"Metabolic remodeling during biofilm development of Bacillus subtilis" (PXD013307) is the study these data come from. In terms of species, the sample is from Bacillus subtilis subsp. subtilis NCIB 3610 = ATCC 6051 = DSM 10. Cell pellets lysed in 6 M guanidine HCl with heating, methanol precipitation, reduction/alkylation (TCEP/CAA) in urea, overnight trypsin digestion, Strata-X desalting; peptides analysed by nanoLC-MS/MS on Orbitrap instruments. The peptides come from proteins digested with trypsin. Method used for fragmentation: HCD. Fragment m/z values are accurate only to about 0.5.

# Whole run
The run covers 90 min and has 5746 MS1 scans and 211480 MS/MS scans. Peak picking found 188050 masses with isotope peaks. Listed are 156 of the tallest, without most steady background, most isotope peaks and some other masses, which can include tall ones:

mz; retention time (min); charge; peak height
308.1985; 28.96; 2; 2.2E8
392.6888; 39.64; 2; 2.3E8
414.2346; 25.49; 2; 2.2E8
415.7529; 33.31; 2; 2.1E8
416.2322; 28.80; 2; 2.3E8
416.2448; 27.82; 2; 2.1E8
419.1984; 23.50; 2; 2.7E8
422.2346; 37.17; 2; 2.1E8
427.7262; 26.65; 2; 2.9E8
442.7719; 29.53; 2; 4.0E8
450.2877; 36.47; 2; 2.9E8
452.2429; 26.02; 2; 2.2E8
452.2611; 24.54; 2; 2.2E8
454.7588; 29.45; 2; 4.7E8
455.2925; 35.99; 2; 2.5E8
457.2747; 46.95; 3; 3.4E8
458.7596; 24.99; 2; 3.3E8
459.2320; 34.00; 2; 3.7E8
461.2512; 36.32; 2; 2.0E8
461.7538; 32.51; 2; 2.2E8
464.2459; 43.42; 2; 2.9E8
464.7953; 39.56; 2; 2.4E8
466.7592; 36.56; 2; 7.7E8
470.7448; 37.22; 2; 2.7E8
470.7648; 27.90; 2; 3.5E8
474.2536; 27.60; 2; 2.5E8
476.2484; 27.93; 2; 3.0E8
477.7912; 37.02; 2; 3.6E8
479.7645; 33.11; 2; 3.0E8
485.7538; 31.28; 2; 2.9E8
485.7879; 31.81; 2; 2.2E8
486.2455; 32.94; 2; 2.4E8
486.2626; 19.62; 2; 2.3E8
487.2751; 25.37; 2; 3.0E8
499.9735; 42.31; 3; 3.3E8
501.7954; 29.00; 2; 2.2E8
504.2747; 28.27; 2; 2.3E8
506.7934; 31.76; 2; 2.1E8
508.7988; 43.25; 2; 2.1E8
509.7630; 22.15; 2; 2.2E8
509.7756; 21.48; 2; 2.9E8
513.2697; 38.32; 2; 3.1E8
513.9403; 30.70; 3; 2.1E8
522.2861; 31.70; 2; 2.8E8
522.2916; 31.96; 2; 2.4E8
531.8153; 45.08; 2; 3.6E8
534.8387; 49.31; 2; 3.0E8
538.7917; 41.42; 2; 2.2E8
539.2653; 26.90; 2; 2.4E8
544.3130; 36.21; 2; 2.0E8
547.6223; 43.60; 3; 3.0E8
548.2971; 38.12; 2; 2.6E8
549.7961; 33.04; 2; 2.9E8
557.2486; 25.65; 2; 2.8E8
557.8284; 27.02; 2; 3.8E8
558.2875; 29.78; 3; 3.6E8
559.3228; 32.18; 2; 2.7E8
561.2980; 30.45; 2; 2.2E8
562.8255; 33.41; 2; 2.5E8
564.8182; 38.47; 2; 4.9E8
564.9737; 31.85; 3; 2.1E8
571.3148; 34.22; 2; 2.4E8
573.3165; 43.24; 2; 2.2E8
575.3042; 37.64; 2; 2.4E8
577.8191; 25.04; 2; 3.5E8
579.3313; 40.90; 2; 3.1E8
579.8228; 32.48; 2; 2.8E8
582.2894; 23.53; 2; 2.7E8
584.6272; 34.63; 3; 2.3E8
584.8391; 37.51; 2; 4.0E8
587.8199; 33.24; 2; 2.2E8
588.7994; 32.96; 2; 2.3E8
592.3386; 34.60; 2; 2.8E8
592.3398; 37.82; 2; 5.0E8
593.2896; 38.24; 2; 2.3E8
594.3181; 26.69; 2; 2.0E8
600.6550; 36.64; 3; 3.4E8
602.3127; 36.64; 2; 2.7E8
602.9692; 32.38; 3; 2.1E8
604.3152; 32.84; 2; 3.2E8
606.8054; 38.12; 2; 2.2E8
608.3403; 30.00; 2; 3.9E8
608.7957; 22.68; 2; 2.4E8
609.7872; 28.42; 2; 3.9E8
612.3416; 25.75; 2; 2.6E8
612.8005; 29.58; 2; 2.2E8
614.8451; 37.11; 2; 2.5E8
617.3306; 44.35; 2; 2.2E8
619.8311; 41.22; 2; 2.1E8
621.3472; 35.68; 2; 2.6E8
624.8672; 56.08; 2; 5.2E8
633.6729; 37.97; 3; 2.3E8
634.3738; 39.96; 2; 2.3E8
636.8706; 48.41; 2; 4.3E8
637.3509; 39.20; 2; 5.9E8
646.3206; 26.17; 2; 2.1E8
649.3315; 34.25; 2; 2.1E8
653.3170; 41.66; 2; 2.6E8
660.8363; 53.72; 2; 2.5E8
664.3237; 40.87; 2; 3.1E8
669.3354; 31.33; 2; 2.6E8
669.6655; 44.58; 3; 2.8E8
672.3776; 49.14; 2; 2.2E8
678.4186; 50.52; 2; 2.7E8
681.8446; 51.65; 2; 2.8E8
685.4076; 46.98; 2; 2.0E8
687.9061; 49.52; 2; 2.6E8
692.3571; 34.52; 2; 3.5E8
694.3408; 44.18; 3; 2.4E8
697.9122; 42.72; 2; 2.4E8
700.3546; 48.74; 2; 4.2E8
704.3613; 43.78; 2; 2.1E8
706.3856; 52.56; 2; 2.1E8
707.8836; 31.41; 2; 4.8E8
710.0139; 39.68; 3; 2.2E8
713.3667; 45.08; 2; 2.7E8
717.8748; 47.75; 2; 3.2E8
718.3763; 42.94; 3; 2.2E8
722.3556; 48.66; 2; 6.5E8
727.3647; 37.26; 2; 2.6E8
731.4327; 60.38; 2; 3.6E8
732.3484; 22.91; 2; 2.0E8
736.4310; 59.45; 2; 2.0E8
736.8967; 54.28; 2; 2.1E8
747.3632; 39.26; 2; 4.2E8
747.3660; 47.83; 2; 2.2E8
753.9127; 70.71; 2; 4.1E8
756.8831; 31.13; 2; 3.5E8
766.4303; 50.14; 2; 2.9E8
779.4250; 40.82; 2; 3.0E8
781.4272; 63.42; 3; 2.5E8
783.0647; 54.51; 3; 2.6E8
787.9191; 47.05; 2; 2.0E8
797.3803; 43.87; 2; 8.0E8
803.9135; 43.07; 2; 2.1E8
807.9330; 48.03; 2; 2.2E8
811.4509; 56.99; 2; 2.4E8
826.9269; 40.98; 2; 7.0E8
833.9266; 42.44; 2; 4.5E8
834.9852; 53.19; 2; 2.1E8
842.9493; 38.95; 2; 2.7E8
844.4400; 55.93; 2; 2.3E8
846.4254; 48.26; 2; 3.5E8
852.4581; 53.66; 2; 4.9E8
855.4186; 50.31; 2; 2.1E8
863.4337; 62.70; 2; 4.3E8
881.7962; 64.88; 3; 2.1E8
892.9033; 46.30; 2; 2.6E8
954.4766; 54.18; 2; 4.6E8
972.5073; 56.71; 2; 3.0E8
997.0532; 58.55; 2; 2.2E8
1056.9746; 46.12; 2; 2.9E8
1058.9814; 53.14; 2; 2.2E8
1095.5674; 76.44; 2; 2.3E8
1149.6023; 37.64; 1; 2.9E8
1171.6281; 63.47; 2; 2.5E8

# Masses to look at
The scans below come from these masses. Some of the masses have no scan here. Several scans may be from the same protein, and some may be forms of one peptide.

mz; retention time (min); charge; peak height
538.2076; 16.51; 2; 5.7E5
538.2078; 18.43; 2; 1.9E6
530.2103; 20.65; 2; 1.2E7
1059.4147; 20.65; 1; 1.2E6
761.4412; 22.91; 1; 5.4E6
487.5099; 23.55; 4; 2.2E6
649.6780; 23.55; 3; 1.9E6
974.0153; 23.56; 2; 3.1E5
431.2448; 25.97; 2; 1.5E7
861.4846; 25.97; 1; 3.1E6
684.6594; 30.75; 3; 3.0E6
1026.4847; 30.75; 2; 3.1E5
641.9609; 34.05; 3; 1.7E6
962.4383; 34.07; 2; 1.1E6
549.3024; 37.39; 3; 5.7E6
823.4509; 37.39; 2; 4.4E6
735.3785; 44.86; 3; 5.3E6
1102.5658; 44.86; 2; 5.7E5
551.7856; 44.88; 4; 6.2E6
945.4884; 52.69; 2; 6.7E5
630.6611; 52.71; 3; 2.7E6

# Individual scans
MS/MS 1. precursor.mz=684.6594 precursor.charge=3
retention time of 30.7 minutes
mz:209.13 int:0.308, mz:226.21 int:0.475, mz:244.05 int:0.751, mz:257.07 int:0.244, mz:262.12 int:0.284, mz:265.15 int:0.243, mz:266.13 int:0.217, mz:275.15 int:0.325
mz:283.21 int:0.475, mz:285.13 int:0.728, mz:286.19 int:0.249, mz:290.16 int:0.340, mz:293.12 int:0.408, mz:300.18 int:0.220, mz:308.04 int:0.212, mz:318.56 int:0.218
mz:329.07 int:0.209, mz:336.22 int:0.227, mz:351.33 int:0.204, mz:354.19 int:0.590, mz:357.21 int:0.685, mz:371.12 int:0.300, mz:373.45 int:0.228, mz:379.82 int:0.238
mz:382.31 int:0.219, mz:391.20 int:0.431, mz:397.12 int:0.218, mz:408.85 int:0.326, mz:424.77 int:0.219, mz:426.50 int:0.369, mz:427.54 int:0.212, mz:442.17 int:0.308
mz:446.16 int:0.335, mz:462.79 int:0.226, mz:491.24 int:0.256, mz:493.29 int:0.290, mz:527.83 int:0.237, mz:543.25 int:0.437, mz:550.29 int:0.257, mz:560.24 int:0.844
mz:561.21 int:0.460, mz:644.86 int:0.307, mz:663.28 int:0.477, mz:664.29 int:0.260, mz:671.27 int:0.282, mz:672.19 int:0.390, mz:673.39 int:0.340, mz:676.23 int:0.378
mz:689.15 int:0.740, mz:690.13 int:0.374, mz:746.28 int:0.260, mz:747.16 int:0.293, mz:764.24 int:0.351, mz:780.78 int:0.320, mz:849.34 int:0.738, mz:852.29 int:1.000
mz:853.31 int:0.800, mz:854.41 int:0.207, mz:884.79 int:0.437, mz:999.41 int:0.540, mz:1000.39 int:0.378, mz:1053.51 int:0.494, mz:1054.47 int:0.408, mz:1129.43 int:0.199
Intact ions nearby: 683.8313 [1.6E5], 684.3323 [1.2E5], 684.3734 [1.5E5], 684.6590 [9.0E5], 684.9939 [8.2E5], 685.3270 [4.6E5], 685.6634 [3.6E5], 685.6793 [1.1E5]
Best hit: NGLAHGLTC(+57.02)EFYENGNKK [99%]
Source protein: Immunity protein YwqK (ywqK, P96723)
Fragment assignments: 257.07 [a3], 275.15 [y2], 285.13 [b3], 446.16 [y4], 462.79 [b9(2+)], 493.29 [b5], 550.29 [b6], 560.24 [y5], 644.86 [y10(2+)], 663.28 [b7], 664.29 [b7 isotope], 671.27 [y6-H2O], 689.15 [y6], 690.13 [y6 isotope], 746.28 [b8-H2O], 747.16 [b13(2+)], 764.24 [b8], 780.78 [y13(2+)], 849.34 [y14(2+)], 852.29 [y7], 884.79 [y15(2+)], 999.41 [y8], 1000.39 [y8 isotope], 1053.51 [b10], 1054.47 [b10 isotope]

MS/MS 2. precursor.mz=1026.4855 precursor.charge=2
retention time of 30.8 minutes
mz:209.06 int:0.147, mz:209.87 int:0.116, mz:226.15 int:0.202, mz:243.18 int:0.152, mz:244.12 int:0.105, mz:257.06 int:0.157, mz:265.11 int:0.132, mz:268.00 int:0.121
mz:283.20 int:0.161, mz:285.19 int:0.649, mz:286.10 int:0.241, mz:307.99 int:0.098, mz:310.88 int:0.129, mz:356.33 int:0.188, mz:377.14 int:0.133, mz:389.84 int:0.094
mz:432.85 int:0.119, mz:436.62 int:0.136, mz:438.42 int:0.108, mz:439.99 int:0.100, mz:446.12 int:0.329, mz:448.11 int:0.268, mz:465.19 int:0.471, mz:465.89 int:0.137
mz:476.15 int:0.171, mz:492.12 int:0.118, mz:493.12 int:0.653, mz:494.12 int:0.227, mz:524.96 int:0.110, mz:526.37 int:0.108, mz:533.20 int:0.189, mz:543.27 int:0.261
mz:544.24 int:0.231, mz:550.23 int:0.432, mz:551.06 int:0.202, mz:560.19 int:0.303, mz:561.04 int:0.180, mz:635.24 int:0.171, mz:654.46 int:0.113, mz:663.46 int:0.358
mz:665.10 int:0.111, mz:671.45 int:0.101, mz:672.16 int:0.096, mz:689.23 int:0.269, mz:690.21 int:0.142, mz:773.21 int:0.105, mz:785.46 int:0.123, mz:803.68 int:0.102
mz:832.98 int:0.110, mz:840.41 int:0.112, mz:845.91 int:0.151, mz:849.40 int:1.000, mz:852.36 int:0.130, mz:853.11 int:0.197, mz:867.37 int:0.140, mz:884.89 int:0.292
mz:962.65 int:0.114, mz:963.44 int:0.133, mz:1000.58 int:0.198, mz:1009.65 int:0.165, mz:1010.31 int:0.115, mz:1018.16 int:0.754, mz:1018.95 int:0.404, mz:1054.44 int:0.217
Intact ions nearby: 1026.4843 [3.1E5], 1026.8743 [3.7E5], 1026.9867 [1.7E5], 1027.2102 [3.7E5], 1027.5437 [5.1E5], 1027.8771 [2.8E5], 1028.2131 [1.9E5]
Same neutral mass as scan 1, at another charge and at about the same time. Recurring here: scan 1's b3, b5, b6, b7, y4, y5, y6 and y7.
Best hit: NGLAHGLTC(+57.02)EFYENGNKK [99%]
Source protein: Immunity protein YwqK (ywqK, P96723)
Fragment assignments: 257.06 [a3 or y2-H2O], 268.00 [b3-NH3], 285.19 [b3], 446.12 [y4], 465.19 [a5], 476.15 [b5-NH3], 493.12 [b5], 494.12 [b5 isotope], 533.20 [b6-NH3], 550.23 [b6], 551.06 [b6 isotope], 560.19 [y5], 635.24 [a7], 663.46 [b7], 689.23 [y6], 690.21 [y6 isotope], 852.36 [y7]

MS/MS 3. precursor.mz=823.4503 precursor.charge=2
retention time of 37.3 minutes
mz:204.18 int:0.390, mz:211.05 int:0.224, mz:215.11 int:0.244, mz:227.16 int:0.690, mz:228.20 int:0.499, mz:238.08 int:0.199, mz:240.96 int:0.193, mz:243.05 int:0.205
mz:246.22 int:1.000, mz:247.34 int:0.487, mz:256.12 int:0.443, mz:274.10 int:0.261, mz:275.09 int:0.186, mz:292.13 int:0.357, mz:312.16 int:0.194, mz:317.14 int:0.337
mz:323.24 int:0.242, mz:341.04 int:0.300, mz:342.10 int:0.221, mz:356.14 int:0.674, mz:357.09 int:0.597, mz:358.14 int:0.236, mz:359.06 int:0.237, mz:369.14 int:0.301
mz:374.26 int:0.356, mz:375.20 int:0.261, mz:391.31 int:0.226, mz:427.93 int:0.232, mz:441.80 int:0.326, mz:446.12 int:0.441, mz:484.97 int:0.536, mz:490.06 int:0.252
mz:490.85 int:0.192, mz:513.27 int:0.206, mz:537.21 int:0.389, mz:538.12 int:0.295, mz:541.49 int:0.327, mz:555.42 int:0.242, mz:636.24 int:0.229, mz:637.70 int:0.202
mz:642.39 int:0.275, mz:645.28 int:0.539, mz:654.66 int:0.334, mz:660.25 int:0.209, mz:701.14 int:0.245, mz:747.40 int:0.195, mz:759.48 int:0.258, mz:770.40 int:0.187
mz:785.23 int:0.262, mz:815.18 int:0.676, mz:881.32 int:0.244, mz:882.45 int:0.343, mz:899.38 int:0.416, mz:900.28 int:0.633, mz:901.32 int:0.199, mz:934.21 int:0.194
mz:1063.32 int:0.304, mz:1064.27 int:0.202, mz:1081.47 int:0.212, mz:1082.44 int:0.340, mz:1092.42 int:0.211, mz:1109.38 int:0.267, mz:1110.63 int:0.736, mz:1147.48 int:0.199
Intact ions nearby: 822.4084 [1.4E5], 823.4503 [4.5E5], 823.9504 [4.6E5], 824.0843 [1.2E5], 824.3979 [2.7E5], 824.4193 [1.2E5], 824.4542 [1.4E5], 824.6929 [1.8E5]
Best hit: EGSIIERNPLYQVK [90%]
Source protein: Homoserine kinase (thrB, P04948)
Fragment assignments: 246.22 [y2], 256.12 [b3-H2O], 274.10 [b3], 356.14 [y3-H2O], 359.06 [a4], 369.14 [b4-H2O], 374.26 [y3], 537.21 [y4], 555.42 [b10(2+)], 747.40 [y6], 785.23 [b7], 881.32 [b8-H2O], 899.38 [b8], 1092.42 [b10-NH3], 1109.38 [b10]

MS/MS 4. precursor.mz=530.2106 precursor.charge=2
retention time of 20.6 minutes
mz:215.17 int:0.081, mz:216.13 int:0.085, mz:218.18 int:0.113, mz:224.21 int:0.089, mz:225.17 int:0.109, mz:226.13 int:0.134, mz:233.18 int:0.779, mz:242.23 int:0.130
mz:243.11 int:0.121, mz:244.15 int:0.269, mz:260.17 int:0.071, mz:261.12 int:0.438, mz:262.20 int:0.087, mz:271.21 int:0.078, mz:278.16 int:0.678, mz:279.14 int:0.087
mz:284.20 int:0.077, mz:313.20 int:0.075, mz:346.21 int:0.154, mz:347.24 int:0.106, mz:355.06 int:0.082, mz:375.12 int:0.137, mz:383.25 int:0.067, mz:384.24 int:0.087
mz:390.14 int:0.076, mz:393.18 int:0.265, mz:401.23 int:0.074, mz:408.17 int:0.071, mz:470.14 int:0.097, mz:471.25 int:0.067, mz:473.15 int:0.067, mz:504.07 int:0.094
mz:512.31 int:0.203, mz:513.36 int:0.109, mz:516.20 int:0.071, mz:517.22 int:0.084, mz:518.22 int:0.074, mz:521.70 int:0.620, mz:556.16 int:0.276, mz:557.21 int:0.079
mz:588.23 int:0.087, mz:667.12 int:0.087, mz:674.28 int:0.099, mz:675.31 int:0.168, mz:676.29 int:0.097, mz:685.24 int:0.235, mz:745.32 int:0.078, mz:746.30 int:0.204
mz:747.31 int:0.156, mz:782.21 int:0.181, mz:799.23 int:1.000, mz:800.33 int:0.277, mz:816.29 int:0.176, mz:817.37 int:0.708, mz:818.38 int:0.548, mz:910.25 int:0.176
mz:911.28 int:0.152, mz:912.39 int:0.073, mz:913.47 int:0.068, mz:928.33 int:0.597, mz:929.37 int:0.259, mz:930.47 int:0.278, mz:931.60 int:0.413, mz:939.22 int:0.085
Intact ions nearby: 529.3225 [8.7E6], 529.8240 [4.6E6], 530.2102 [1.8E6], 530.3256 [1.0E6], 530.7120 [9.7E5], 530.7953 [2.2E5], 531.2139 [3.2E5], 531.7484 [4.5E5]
Best hit: MENEYDMK [99%]
Source protein: Immunity protein YwqK (ywqK, P96723)
Fragment assignments: 233.18 [a2], 260.17 [y2-H2O], 261.12 [b2], 278.16 [y2], 375.12 [b3], 393.18 [y3], 504.07 [b4], 556.16 [y4], 557.21 [y4 isotope], 667.12 [b5], 685.24 [y5], 782.21 [b6], 799.23 [y6], 800.33 [y6 isotope], 928.33 [y7], 929.37 [y7 isotope]

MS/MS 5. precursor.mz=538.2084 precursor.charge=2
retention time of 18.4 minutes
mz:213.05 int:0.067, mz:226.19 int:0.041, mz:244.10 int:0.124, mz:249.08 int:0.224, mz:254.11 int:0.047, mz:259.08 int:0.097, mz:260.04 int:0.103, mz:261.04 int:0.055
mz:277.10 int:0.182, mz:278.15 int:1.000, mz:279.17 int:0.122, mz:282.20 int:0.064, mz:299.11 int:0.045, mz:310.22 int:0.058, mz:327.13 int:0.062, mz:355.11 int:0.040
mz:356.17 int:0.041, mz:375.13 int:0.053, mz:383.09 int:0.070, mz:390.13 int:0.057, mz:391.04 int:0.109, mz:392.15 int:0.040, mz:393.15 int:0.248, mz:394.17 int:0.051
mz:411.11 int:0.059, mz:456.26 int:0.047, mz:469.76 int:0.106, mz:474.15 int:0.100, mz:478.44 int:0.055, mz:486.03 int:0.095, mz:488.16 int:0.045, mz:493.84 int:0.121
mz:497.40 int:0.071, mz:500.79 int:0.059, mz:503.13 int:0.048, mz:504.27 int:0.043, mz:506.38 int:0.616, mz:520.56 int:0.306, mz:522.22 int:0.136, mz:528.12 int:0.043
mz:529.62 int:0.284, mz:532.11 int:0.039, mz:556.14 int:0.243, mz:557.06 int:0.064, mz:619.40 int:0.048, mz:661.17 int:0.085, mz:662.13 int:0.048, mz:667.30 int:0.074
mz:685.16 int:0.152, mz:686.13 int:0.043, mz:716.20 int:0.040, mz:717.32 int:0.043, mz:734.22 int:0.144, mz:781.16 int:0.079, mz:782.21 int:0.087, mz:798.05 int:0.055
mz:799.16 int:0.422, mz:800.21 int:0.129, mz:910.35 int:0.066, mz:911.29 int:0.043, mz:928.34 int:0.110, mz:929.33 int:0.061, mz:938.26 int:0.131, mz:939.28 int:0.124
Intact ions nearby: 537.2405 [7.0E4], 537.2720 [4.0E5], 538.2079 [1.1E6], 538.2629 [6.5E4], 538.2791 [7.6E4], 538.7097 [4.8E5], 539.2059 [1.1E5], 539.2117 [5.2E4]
Against scan 4, the neutral mass is about 16.00 Da heavier. The peaks in common include that scan's y2, y3, y4, y5, y6 and y7. Shifted by that mass: scan 4's b2 to 277.10, b3 to 391.04.
Best hit: M(+15.99)ENEYDMK [99%]
Source protein: Immunity protein YwqK (ywqK, P96723)
Fragment assignments: 249.08 [a2], 259.08 [b2-H2O], 260.04 [y2-H2O or b2-NH3], 277.10 [b2], 278.15 [y2], 375.13 [y3-H2O], 391.04 [b3], 392.15 [b3 isotope], 393.15 [y3], 394.17 [y3 isotope], 503.13 [b4-NH3], 556.14 [y4], 557.06 [y4 isotope], 667.30 [y5-H2O], 685.16 [y5], 686.13 [y5 isotope], 782.21 [y6-NH3], 799.16 [y6], 800.21 [y6 isotope], 910.35 [y7-H2O], 928.34 [y7]

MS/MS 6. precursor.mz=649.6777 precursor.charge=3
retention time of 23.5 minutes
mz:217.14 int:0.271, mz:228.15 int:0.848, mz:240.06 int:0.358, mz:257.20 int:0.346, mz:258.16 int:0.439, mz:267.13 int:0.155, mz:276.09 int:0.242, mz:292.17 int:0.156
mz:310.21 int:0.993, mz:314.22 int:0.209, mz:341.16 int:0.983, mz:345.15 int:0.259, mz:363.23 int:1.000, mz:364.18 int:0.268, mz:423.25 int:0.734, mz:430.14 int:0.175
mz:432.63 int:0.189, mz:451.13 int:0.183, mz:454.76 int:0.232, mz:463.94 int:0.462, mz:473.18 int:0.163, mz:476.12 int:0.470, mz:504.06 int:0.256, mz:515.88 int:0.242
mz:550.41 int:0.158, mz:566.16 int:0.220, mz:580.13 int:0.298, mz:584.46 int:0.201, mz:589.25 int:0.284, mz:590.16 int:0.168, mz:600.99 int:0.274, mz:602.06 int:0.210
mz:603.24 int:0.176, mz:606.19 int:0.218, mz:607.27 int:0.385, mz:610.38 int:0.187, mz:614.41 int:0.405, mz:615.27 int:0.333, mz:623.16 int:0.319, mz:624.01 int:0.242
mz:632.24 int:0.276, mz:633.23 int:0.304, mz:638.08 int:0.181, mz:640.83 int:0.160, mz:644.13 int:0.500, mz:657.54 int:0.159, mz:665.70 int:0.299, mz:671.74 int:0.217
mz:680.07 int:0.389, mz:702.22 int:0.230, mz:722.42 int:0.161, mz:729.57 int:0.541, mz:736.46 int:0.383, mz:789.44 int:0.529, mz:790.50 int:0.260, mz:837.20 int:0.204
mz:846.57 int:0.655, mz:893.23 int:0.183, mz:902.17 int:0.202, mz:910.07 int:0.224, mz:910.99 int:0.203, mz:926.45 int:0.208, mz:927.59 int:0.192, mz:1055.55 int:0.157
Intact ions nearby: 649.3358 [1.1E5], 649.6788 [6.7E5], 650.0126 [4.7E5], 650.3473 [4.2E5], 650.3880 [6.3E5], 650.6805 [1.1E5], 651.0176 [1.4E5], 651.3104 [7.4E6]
Best hit: KKSEQQYEHSILISEK [99%]
Source protein: Immunity protein YwqK (ywqK, P96723)
Fragment assignments: 257.20 [b2], 276.09 [y2], 341.16 [b8(3+)], 345.15 [y3-H2O], 363.23 [y3], 364.18 [y3 isotope], 463.94 [y8(2+)], 473.18 [b4], 476.12 [y4], 580.13 [b9(2+)], 589.25 [y5], 607.27 [y15(3+)], 614.41 [b10-H2O(2+)], 623.16 [b10(2+)], 680.07 [b11(2+)], 736.46 [b12(2+)], 789.44 [y7], 790.50 [y7 isotope], 910.07 [y15(2+)], 926.45 [y8], 1055.55 [y9]

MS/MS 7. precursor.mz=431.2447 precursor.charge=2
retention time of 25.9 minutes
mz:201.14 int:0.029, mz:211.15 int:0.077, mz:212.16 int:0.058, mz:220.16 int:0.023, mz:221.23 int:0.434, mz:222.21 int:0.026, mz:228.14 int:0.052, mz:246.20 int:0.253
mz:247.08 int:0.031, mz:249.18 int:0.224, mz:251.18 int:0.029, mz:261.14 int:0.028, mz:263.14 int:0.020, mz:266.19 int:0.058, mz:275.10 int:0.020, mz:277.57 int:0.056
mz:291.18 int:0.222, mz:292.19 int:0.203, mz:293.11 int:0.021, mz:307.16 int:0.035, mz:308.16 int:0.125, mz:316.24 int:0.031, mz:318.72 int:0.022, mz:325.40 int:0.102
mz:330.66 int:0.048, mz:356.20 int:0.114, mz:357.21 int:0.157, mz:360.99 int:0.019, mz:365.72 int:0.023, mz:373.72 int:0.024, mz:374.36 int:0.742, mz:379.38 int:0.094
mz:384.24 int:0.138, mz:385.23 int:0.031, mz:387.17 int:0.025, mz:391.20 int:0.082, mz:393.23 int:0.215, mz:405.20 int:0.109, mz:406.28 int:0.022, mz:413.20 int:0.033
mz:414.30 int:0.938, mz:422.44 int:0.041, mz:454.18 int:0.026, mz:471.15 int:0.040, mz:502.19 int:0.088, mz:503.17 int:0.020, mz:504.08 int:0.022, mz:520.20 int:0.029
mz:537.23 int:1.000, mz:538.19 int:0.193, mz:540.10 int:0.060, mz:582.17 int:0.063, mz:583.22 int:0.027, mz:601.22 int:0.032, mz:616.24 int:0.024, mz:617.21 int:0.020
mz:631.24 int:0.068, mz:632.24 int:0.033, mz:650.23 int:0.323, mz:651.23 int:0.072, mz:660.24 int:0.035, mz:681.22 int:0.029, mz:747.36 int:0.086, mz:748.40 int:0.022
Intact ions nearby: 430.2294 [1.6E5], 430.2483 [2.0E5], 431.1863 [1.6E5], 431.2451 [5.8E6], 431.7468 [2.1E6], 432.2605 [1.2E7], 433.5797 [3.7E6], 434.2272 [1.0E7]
Compared with scan 3, this peptide measures about 784.41 Da lighter. The peaks in common include that scan's y2, y4 and y6.
Best hit: NPLYQVK [99%]
Source protein: Homoserine kinase (thrB, P04948)
Fragment assignments: 228.14 [y2-H2O], 246.20 [y2], 307.16 [b3-H2O], 308.16 [b3-NH3], 356.20 [y3-H2O], 357.21 [y3-NH3], 374.36 [y3 or y6(2+)], 471.15 [b4-NH3], 537.23 [y4], 538.19 [y4 isotope], 616.24 [b5], 650.23 [y5], 651.23 [y5 isotope], 747.36 [y6], 748.40 [y6 isotope]

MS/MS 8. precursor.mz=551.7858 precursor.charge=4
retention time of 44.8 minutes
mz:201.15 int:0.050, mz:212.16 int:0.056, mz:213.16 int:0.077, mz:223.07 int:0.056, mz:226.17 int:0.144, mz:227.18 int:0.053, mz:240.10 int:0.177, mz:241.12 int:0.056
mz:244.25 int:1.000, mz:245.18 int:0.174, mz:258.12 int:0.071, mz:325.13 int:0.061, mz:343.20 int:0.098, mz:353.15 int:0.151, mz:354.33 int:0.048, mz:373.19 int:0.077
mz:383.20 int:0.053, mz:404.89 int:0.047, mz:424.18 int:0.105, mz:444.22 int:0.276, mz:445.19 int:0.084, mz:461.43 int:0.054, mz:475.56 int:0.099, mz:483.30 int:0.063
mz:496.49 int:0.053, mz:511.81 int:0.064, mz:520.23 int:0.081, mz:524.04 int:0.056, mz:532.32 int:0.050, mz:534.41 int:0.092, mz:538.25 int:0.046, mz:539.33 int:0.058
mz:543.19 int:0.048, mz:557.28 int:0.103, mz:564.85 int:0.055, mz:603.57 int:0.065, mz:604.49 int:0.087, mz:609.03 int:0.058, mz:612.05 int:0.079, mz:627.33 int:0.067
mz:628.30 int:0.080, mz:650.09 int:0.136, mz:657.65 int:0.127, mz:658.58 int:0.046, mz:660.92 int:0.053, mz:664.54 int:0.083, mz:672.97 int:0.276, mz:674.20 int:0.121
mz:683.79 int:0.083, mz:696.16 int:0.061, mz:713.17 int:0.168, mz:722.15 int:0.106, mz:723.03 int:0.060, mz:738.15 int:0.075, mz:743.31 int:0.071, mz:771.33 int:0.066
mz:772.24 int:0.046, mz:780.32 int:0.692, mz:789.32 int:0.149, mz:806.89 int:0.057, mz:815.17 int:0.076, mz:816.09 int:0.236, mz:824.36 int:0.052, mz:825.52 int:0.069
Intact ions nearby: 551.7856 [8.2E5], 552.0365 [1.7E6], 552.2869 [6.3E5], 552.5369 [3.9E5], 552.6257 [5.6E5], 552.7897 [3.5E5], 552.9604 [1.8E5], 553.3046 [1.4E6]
Best hit: EQLALHFPHC(+57.02)EVDALTVPK [99%]
Source protein: Homoserine kinase (thrB, P04948)
Fragment assignments: 226.17 [y2-H2O], 240.10 [b2-H2O], 244.25 [y2], 258.12 [b2], 343.20 [y3], 353.15 [b3-H2O], 354.33 [b3-H2O isotope], 424.18 [b4-H2O], 444.22 [y4], 445.19 [y4 isotope], 538.25 [b5-NH3], 539.33 [y5-H2O], 557.28 [y5], 628.30 [y6], 672.97 [b11-H2O(2+)], 683.79 [y12(2+)], 743.31 [y7], 780.32 [b13-H2O(2+) or b13-NH3(2+)], 789.32 [b13(2+)]

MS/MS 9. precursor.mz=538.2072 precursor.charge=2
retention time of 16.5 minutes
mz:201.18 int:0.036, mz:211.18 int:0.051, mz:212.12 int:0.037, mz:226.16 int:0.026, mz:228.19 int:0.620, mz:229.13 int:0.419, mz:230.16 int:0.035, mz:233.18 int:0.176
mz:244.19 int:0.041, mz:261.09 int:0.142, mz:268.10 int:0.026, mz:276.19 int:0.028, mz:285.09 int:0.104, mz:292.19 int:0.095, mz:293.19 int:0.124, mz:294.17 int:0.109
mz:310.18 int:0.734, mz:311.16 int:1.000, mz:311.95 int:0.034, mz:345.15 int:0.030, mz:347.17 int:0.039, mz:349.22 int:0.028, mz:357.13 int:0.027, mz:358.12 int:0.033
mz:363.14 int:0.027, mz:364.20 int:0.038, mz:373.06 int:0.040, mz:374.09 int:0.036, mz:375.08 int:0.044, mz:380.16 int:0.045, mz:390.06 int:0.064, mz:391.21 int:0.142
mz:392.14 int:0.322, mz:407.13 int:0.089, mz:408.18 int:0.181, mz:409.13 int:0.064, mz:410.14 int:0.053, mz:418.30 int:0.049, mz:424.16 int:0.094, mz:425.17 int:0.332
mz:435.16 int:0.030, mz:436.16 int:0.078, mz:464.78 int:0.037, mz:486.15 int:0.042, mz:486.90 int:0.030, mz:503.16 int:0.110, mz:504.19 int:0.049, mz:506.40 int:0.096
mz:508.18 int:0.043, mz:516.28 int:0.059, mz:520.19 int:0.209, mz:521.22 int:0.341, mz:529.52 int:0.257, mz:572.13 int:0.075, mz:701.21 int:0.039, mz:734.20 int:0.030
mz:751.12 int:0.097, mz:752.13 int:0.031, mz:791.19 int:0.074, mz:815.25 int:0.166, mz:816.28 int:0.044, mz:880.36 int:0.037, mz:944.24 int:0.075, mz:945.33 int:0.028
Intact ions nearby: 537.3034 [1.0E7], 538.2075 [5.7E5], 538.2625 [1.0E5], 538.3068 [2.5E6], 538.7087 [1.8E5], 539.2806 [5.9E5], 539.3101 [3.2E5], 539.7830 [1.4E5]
Against scan 4, the neutral mass is about 15.99 Da heavier. Recurring here: that scan's b2 and b3. Shifted by that mass: scan 4's y4 to 572.13, y5 to 701.21, y6 to 815.25, y7 to 944.24.
Best hit: MENEYDM(+15.99)K [99%]
Source protein: Immunity protein YwqK (ywqK, P96723)
Fragment assignments: 233.18 [a2], 261.09 [b2], 276.19 [y2-H2O], 347.17 [a3], 357.13 [b3-H2O], 358.12 [b3-NH3], 375.08 [b3], 391.21 [y3-H2O], 392.14 [y3-NH3], 408.18 [y6(2+)], 486.15 [b4-H2O], 529.52 [precursor-H2O(2+)], 572.13 [y4], 701.21 [y5], 815.25 [y6], 816.28 [y6 isotope], 944.24 [y7], 945.33 [y7 isotope]

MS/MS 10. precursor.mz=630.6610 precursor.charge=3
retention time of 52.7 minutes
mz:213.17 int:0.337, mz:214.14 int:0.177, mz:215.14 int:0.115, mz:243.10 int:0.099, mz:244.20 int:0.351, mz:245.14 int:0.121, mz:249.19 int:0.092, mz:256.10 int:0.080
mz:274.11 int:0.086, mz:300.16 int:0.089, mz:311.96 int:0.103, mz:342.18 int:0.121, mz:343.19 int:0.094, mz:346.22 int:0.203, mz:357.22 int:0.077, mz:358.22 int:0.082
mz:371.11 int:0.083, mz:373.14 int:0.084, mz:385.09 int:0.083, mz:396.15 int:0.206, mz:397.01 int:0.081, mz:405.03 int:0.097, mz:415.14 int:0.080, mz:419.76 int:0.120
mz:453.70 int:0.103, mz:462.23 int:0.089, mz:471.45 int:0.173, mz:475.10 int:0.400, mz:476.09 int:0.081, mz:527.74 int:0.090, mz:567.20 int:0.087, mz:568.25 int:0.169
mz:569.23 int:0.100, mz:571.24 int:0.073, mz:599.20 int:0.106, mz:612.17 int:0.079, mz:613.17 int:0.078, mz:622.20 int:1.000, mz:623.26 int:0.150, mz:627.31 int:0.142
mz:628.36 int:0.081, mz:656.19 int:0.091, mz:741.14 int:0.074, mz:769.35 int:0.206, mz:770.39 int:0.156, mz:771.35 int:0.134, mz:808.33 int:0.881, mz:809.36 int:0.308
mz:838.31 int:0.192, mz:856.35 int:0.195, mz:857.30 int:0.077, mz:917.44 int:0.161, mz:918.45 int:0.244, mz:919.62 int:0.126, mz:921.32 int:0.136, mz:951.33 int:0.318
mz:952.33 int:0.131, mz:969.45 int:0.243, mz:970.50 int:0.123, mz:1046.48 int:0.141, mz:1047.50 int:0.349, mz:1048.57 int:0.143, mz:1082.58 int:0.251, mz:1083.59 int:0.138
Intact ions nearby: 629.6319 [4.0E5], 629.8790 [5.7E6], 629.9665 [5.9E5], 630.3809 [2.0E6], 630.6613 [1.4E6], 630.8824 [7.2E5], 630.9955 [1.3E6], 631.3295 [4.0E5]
Best hit: YGQLHGISIIWFENGR [99%]
Source protein: Immunity protein YwqK (ywqK, P96723)
Fragment assignments: 300.16 [b5(2+)], 346.22 [y3], 419.76 [b8-H2O(2+)], 462.23 [b4], 475.10 [y4], 476.09 [y4 isotope], 571.24 [a5], 599.20 [b5], 622.20 [y5], 623.26 [y5 isotope], 656.19 [b6], 769.35 [b7], 808.33 [y6], 809.36 [y6 isotope], 856.35 [b8], 857.30 [b8 isotope], 921.32 [y7], 969.45 [b9], 970.50 [b9 isotope], 1082.58 [b10], 1083.59 [b10 isotope]

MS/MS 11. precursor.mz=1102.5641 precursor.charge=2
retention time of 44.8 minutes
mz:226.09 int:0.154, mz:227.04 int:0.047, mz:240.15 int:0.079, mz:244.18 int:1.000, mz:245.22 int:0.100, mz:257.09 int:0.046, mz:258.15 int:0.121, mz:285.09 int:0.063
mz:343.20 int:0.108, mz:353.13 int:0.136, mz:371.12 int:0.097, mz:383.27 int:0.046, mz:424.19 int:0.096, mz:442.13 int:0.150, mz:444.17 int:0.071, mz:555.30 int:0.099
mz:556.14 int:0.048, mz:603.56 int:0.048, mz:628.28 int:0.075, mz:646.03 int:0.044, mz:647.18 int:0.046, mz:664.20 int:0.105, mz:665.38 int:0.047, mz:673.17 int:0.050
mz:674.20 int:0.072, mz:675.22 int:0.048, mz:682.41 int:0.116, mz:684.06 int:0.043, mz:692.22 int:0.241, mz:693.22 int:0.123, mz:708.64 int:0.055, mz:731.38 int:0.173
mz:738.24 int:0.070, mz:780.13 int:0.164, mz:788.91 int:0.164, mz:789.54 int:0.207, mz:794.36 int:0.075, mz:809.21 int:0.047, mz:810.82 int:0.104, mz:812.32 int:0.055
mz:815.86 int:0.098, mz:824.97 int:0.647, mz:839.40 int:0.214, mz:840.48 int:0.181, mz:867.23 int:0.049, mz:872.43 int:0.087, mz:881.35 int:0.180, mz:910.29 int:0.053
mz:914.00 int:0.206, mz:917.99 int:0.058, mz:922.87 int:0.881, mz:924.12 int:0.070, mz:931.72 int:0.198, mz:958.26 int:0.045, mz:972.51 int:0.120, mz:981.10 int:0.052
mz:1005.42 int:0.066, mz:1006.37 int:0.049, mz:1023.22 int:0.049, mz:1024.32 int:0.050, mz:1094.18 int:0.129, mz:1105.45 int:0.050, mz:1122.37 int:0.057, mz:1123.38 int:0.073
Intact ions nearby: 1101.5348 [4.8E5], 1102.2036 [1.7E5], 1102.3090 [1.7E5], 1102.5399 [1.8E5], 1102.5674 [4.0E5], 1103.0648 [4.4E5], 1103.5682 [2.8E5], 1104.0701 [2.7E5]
The same neutral mass as scan 8, at another charge and at about the same time. Shared peaks include that scan's b2, b13(2+), y2, y4 and y6.
Best hit: EQLALHFPHC(+57.02)EVDALTVPK [99%]
Source protein: Homoserine kinase (thrB, P04948)
Fragment assignments: 226.09 [y2-H2O], 240.15 [b2-H2O], 244.18 [y2], 258.15 [b2], 343.20 [y3 or a3], 353.13 [b3-H2O], 371.12 [b3], 424.19 [b4-H2O], 442.13 [b4], 444.17 [y4], 555.30 [b5], 556.14 [b5 isotope], 628.28 [y6], 664.20 [a6], 692.22 [b6], 693.22 [b6 isotope], 731.38 [b12(2+)], 788.91 [b13(2+)], 839.40 [b7]

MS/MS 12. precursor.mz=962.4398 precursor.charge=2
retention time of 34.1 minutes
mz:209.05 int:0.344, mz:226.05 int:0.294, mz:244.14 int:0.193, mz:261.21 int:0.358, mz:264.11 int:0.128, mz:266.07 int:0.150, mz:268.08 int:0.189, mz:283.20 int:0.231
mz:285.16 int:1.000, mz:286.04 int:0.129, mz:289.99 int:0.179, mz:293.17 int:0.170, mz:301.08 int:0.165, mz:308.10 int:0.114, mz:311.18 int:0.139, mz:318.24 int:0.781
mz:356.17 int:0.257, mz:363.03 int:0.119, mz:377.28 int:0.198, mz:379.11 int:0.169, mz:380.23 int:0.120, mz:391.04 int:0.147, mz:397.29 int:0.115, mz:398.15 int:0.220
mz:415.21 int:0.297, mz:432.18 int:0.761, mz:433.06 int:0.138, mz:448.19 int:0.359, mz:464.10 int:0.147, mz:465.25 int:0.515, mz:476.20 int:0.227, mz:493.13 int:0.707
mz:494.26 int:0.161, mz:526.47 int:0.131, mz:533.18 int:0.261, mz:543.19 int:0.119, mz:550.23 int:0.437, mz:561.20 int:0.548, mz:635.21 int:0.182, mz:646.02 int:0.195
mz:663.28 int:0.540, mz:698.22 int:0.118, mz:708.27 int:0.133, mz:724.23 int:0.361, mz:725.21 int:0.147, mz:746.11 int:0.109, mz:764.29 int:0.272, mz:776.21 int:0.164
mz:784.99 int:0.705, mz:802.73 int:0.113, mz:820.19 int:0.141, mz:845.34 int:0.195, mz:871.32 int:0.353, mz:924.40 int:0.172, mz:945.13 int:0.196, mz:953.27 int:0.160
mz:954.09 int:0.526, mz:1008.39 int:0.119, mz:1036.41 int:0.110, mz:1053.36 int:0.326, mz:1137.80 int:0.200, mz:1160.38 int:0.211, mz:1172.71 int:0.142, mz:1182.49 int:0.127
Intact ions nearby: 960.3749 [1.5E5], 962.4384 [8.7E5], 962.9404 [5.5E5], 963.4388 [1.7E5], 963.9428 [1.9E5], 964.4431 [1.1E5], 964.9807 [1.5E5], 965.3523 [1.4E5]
Compared with scan 1, the neutral mass is about 128.09 Da lighter. The peaks in common include scan 1's b3, b5, b6, b7, b8 and b10. Shifted by that mass: scan 1's y4 to 318.24 (y3 here), y5 to 432.18 (y4 here), y6 to 561.20 (y5 here), y7 to 724.23 (y6 here), y8 to 871.32 (y7 here).
Best hit: NGLAHGLTC(+57.02)EFYENGNK [99%]
Source protein: Immunity protein YwqK (ywqK, P96723)
Fragment assignments: 261.21 [y2], 268.08 [b3-NH3], 285.16 [b3], 301.08 [y3-NH3], 318.24 [y3], 356.17 [b4], 432.18 [y4], 433.06 [y4 isotope], 476.20 [b5-NH3], 493.13 [b5], 494.26 [b5 isotope], 533.18 [b6-NH3], 543.19 [y5-H2O], 550.23 [b6], 561.20 [y5], 635.21 [a7], 663.28 [b7], 724.23 [y6], 725.21 [y6 isotope], 764.29 [b8], 784.99 [y13(2+)], 871.32 [y7], 924.40 [b9], 953.27 [precursor-H2O(2+)], 1036.41 [b10-NH3], 1053.36 [b10], 1160.38 [y9], 1182.49 [b11-H2O]

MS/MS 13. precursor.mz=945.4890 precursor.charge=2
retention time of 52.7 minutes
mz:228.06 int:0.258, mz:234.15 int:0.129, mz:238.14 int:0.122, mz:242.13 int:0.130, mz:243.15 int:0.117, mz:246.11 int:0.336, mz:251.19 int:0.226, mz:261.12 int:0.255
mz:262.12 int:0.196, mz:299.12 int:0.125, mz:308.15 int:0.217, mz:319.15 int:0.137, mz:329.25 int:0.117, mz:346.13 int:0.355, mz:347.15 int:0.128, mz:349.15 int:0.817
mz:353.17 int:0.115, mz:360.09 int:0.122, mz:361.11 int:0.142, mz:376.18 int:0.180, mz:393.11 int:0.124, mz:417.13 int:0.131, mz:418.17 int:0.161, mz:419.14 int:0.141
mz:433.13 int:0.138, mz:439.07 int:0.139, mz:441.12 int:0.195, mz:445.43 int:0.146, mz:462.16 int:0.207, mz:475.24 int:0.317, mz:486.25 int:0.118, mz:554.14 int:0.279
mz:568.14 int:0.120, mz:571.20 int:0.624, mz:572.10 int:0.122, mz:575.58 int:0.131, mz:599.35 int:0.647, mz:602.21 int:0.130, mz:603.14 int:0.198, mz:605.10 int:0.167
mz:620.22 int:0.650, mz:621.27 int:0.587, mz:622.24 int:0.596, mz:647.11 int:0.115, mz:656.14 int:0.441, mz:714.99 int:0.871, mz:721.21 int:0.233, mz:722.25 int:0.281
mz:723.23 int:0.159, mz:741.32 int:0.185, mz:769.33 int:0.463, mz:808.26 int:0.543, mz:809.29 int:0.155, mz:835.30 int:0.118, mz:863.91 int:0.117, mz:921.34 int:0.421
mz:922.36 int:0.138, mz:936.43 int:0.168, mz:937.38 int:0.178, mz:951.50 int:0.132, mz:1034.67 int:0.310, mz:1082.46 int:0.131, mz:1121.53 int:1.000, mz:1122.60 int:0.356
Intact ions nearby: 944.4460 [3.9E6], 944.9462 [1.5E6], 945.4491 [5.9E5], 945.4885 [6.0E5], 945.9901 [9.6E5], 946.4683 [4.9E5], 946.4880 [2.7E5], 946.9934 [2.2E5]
The same neutral mass as scan 10, at another charge and at about the same time. Shared peaks include scan 10's b6, b7, b10, y3, y4, y5, y6 and y7.
Best hit: YGQLHGISIIWFENGR [99%]
Source protein: Immunity protein YwqK (ywqK, P96723)
Fragment assignments: 346.13 [y3], 349.15 [b3], 462.16 [b4], 475.24 [y4], 571.20 [a5], 599.35 [b5], 622.24 [y5], 656.14 [b6], 714.99 [y12(2+)], 741.32 [a7], 769.33 [b7], 808.26 [y6], 809.29 [y6 isotope], 863.91 [y15(2+)], 921.34 [y7], 922.36 [y7 isotope], 936.43 [precursor-H2O(2+)], 951.50 [b9-H2O], 1034.67 [y8], 1082.46 [b10], 1121.53 [y9], 1122.60 [y9 isotope]

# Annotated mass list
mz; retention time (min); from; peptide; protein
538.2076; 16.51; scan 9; MENEYDM(+15.99)K; ywqK
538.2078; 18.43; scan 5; M(+15.99)ENEYDMK; ywqK
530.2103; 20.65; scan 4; MENEYDMK; ywqK
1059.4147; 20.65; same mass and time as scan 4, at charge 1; MENEYDMK; ywqK
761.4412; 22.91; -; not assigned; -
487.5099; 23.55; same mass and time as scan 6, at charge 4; KKSEQQYEHSILISEK; ywqK
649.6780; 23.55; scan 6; KKSEQQYEHSILISEK; ywqK
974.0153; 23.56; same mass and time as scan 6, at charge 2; KKSEQQYEHSILISEK; ywqK
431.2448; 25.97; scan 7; NPLYQVK; thrB
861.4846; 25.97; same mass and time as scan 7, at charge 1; NPLYQVK; thrB
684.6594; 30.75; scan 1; NGLAHGLTC(+57.02)EFYENGNKK; ywqK
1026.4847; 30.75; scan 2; NGLAHGLTC(+57.02)EFYENGNKK; ywqK
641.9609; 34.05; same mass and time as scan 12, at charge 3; NGLAHGLTC(+57.02)EFYENGNK; ywqK
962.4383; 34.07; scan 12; NGLAHGLTC(+57.02)EFYENGNK; ywqK
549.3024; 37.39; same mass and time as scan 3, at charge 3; EGSIIERNPLYQVK; thrB
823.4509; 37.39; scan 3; EGSIIERNPLYQVK; thrB
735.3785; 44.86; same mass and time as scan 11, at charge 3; EQLALHFPHC(+57.02)EVDALTVPK; thrB
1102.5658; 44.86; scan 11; EQLALHFPHC(+57.02)EVDALTVPK; thrB
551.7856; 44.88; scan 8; EQLALHFPHC(+57.02)EVDALTVPK; thrB
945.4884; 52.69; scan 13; YGQLHGISIIWFENGR; ywqK
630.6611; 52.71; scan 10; YGQLHGISIIWFENGR; ywqK

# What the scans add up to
- Scans 1, 2, 4, 5, 6, 9, 10, 12 and 13: 5 peptides of Immunity protein YwqK (ywqK, P96723). These scans cover residues 1-8, 62-79 and 86-117 of its 154 residues.
- Scans 3, 7, 8 and 11: 3 peptides of Homoserine kinase (thrB, P04948). These scans cover residues 275-307 of its 309 residues.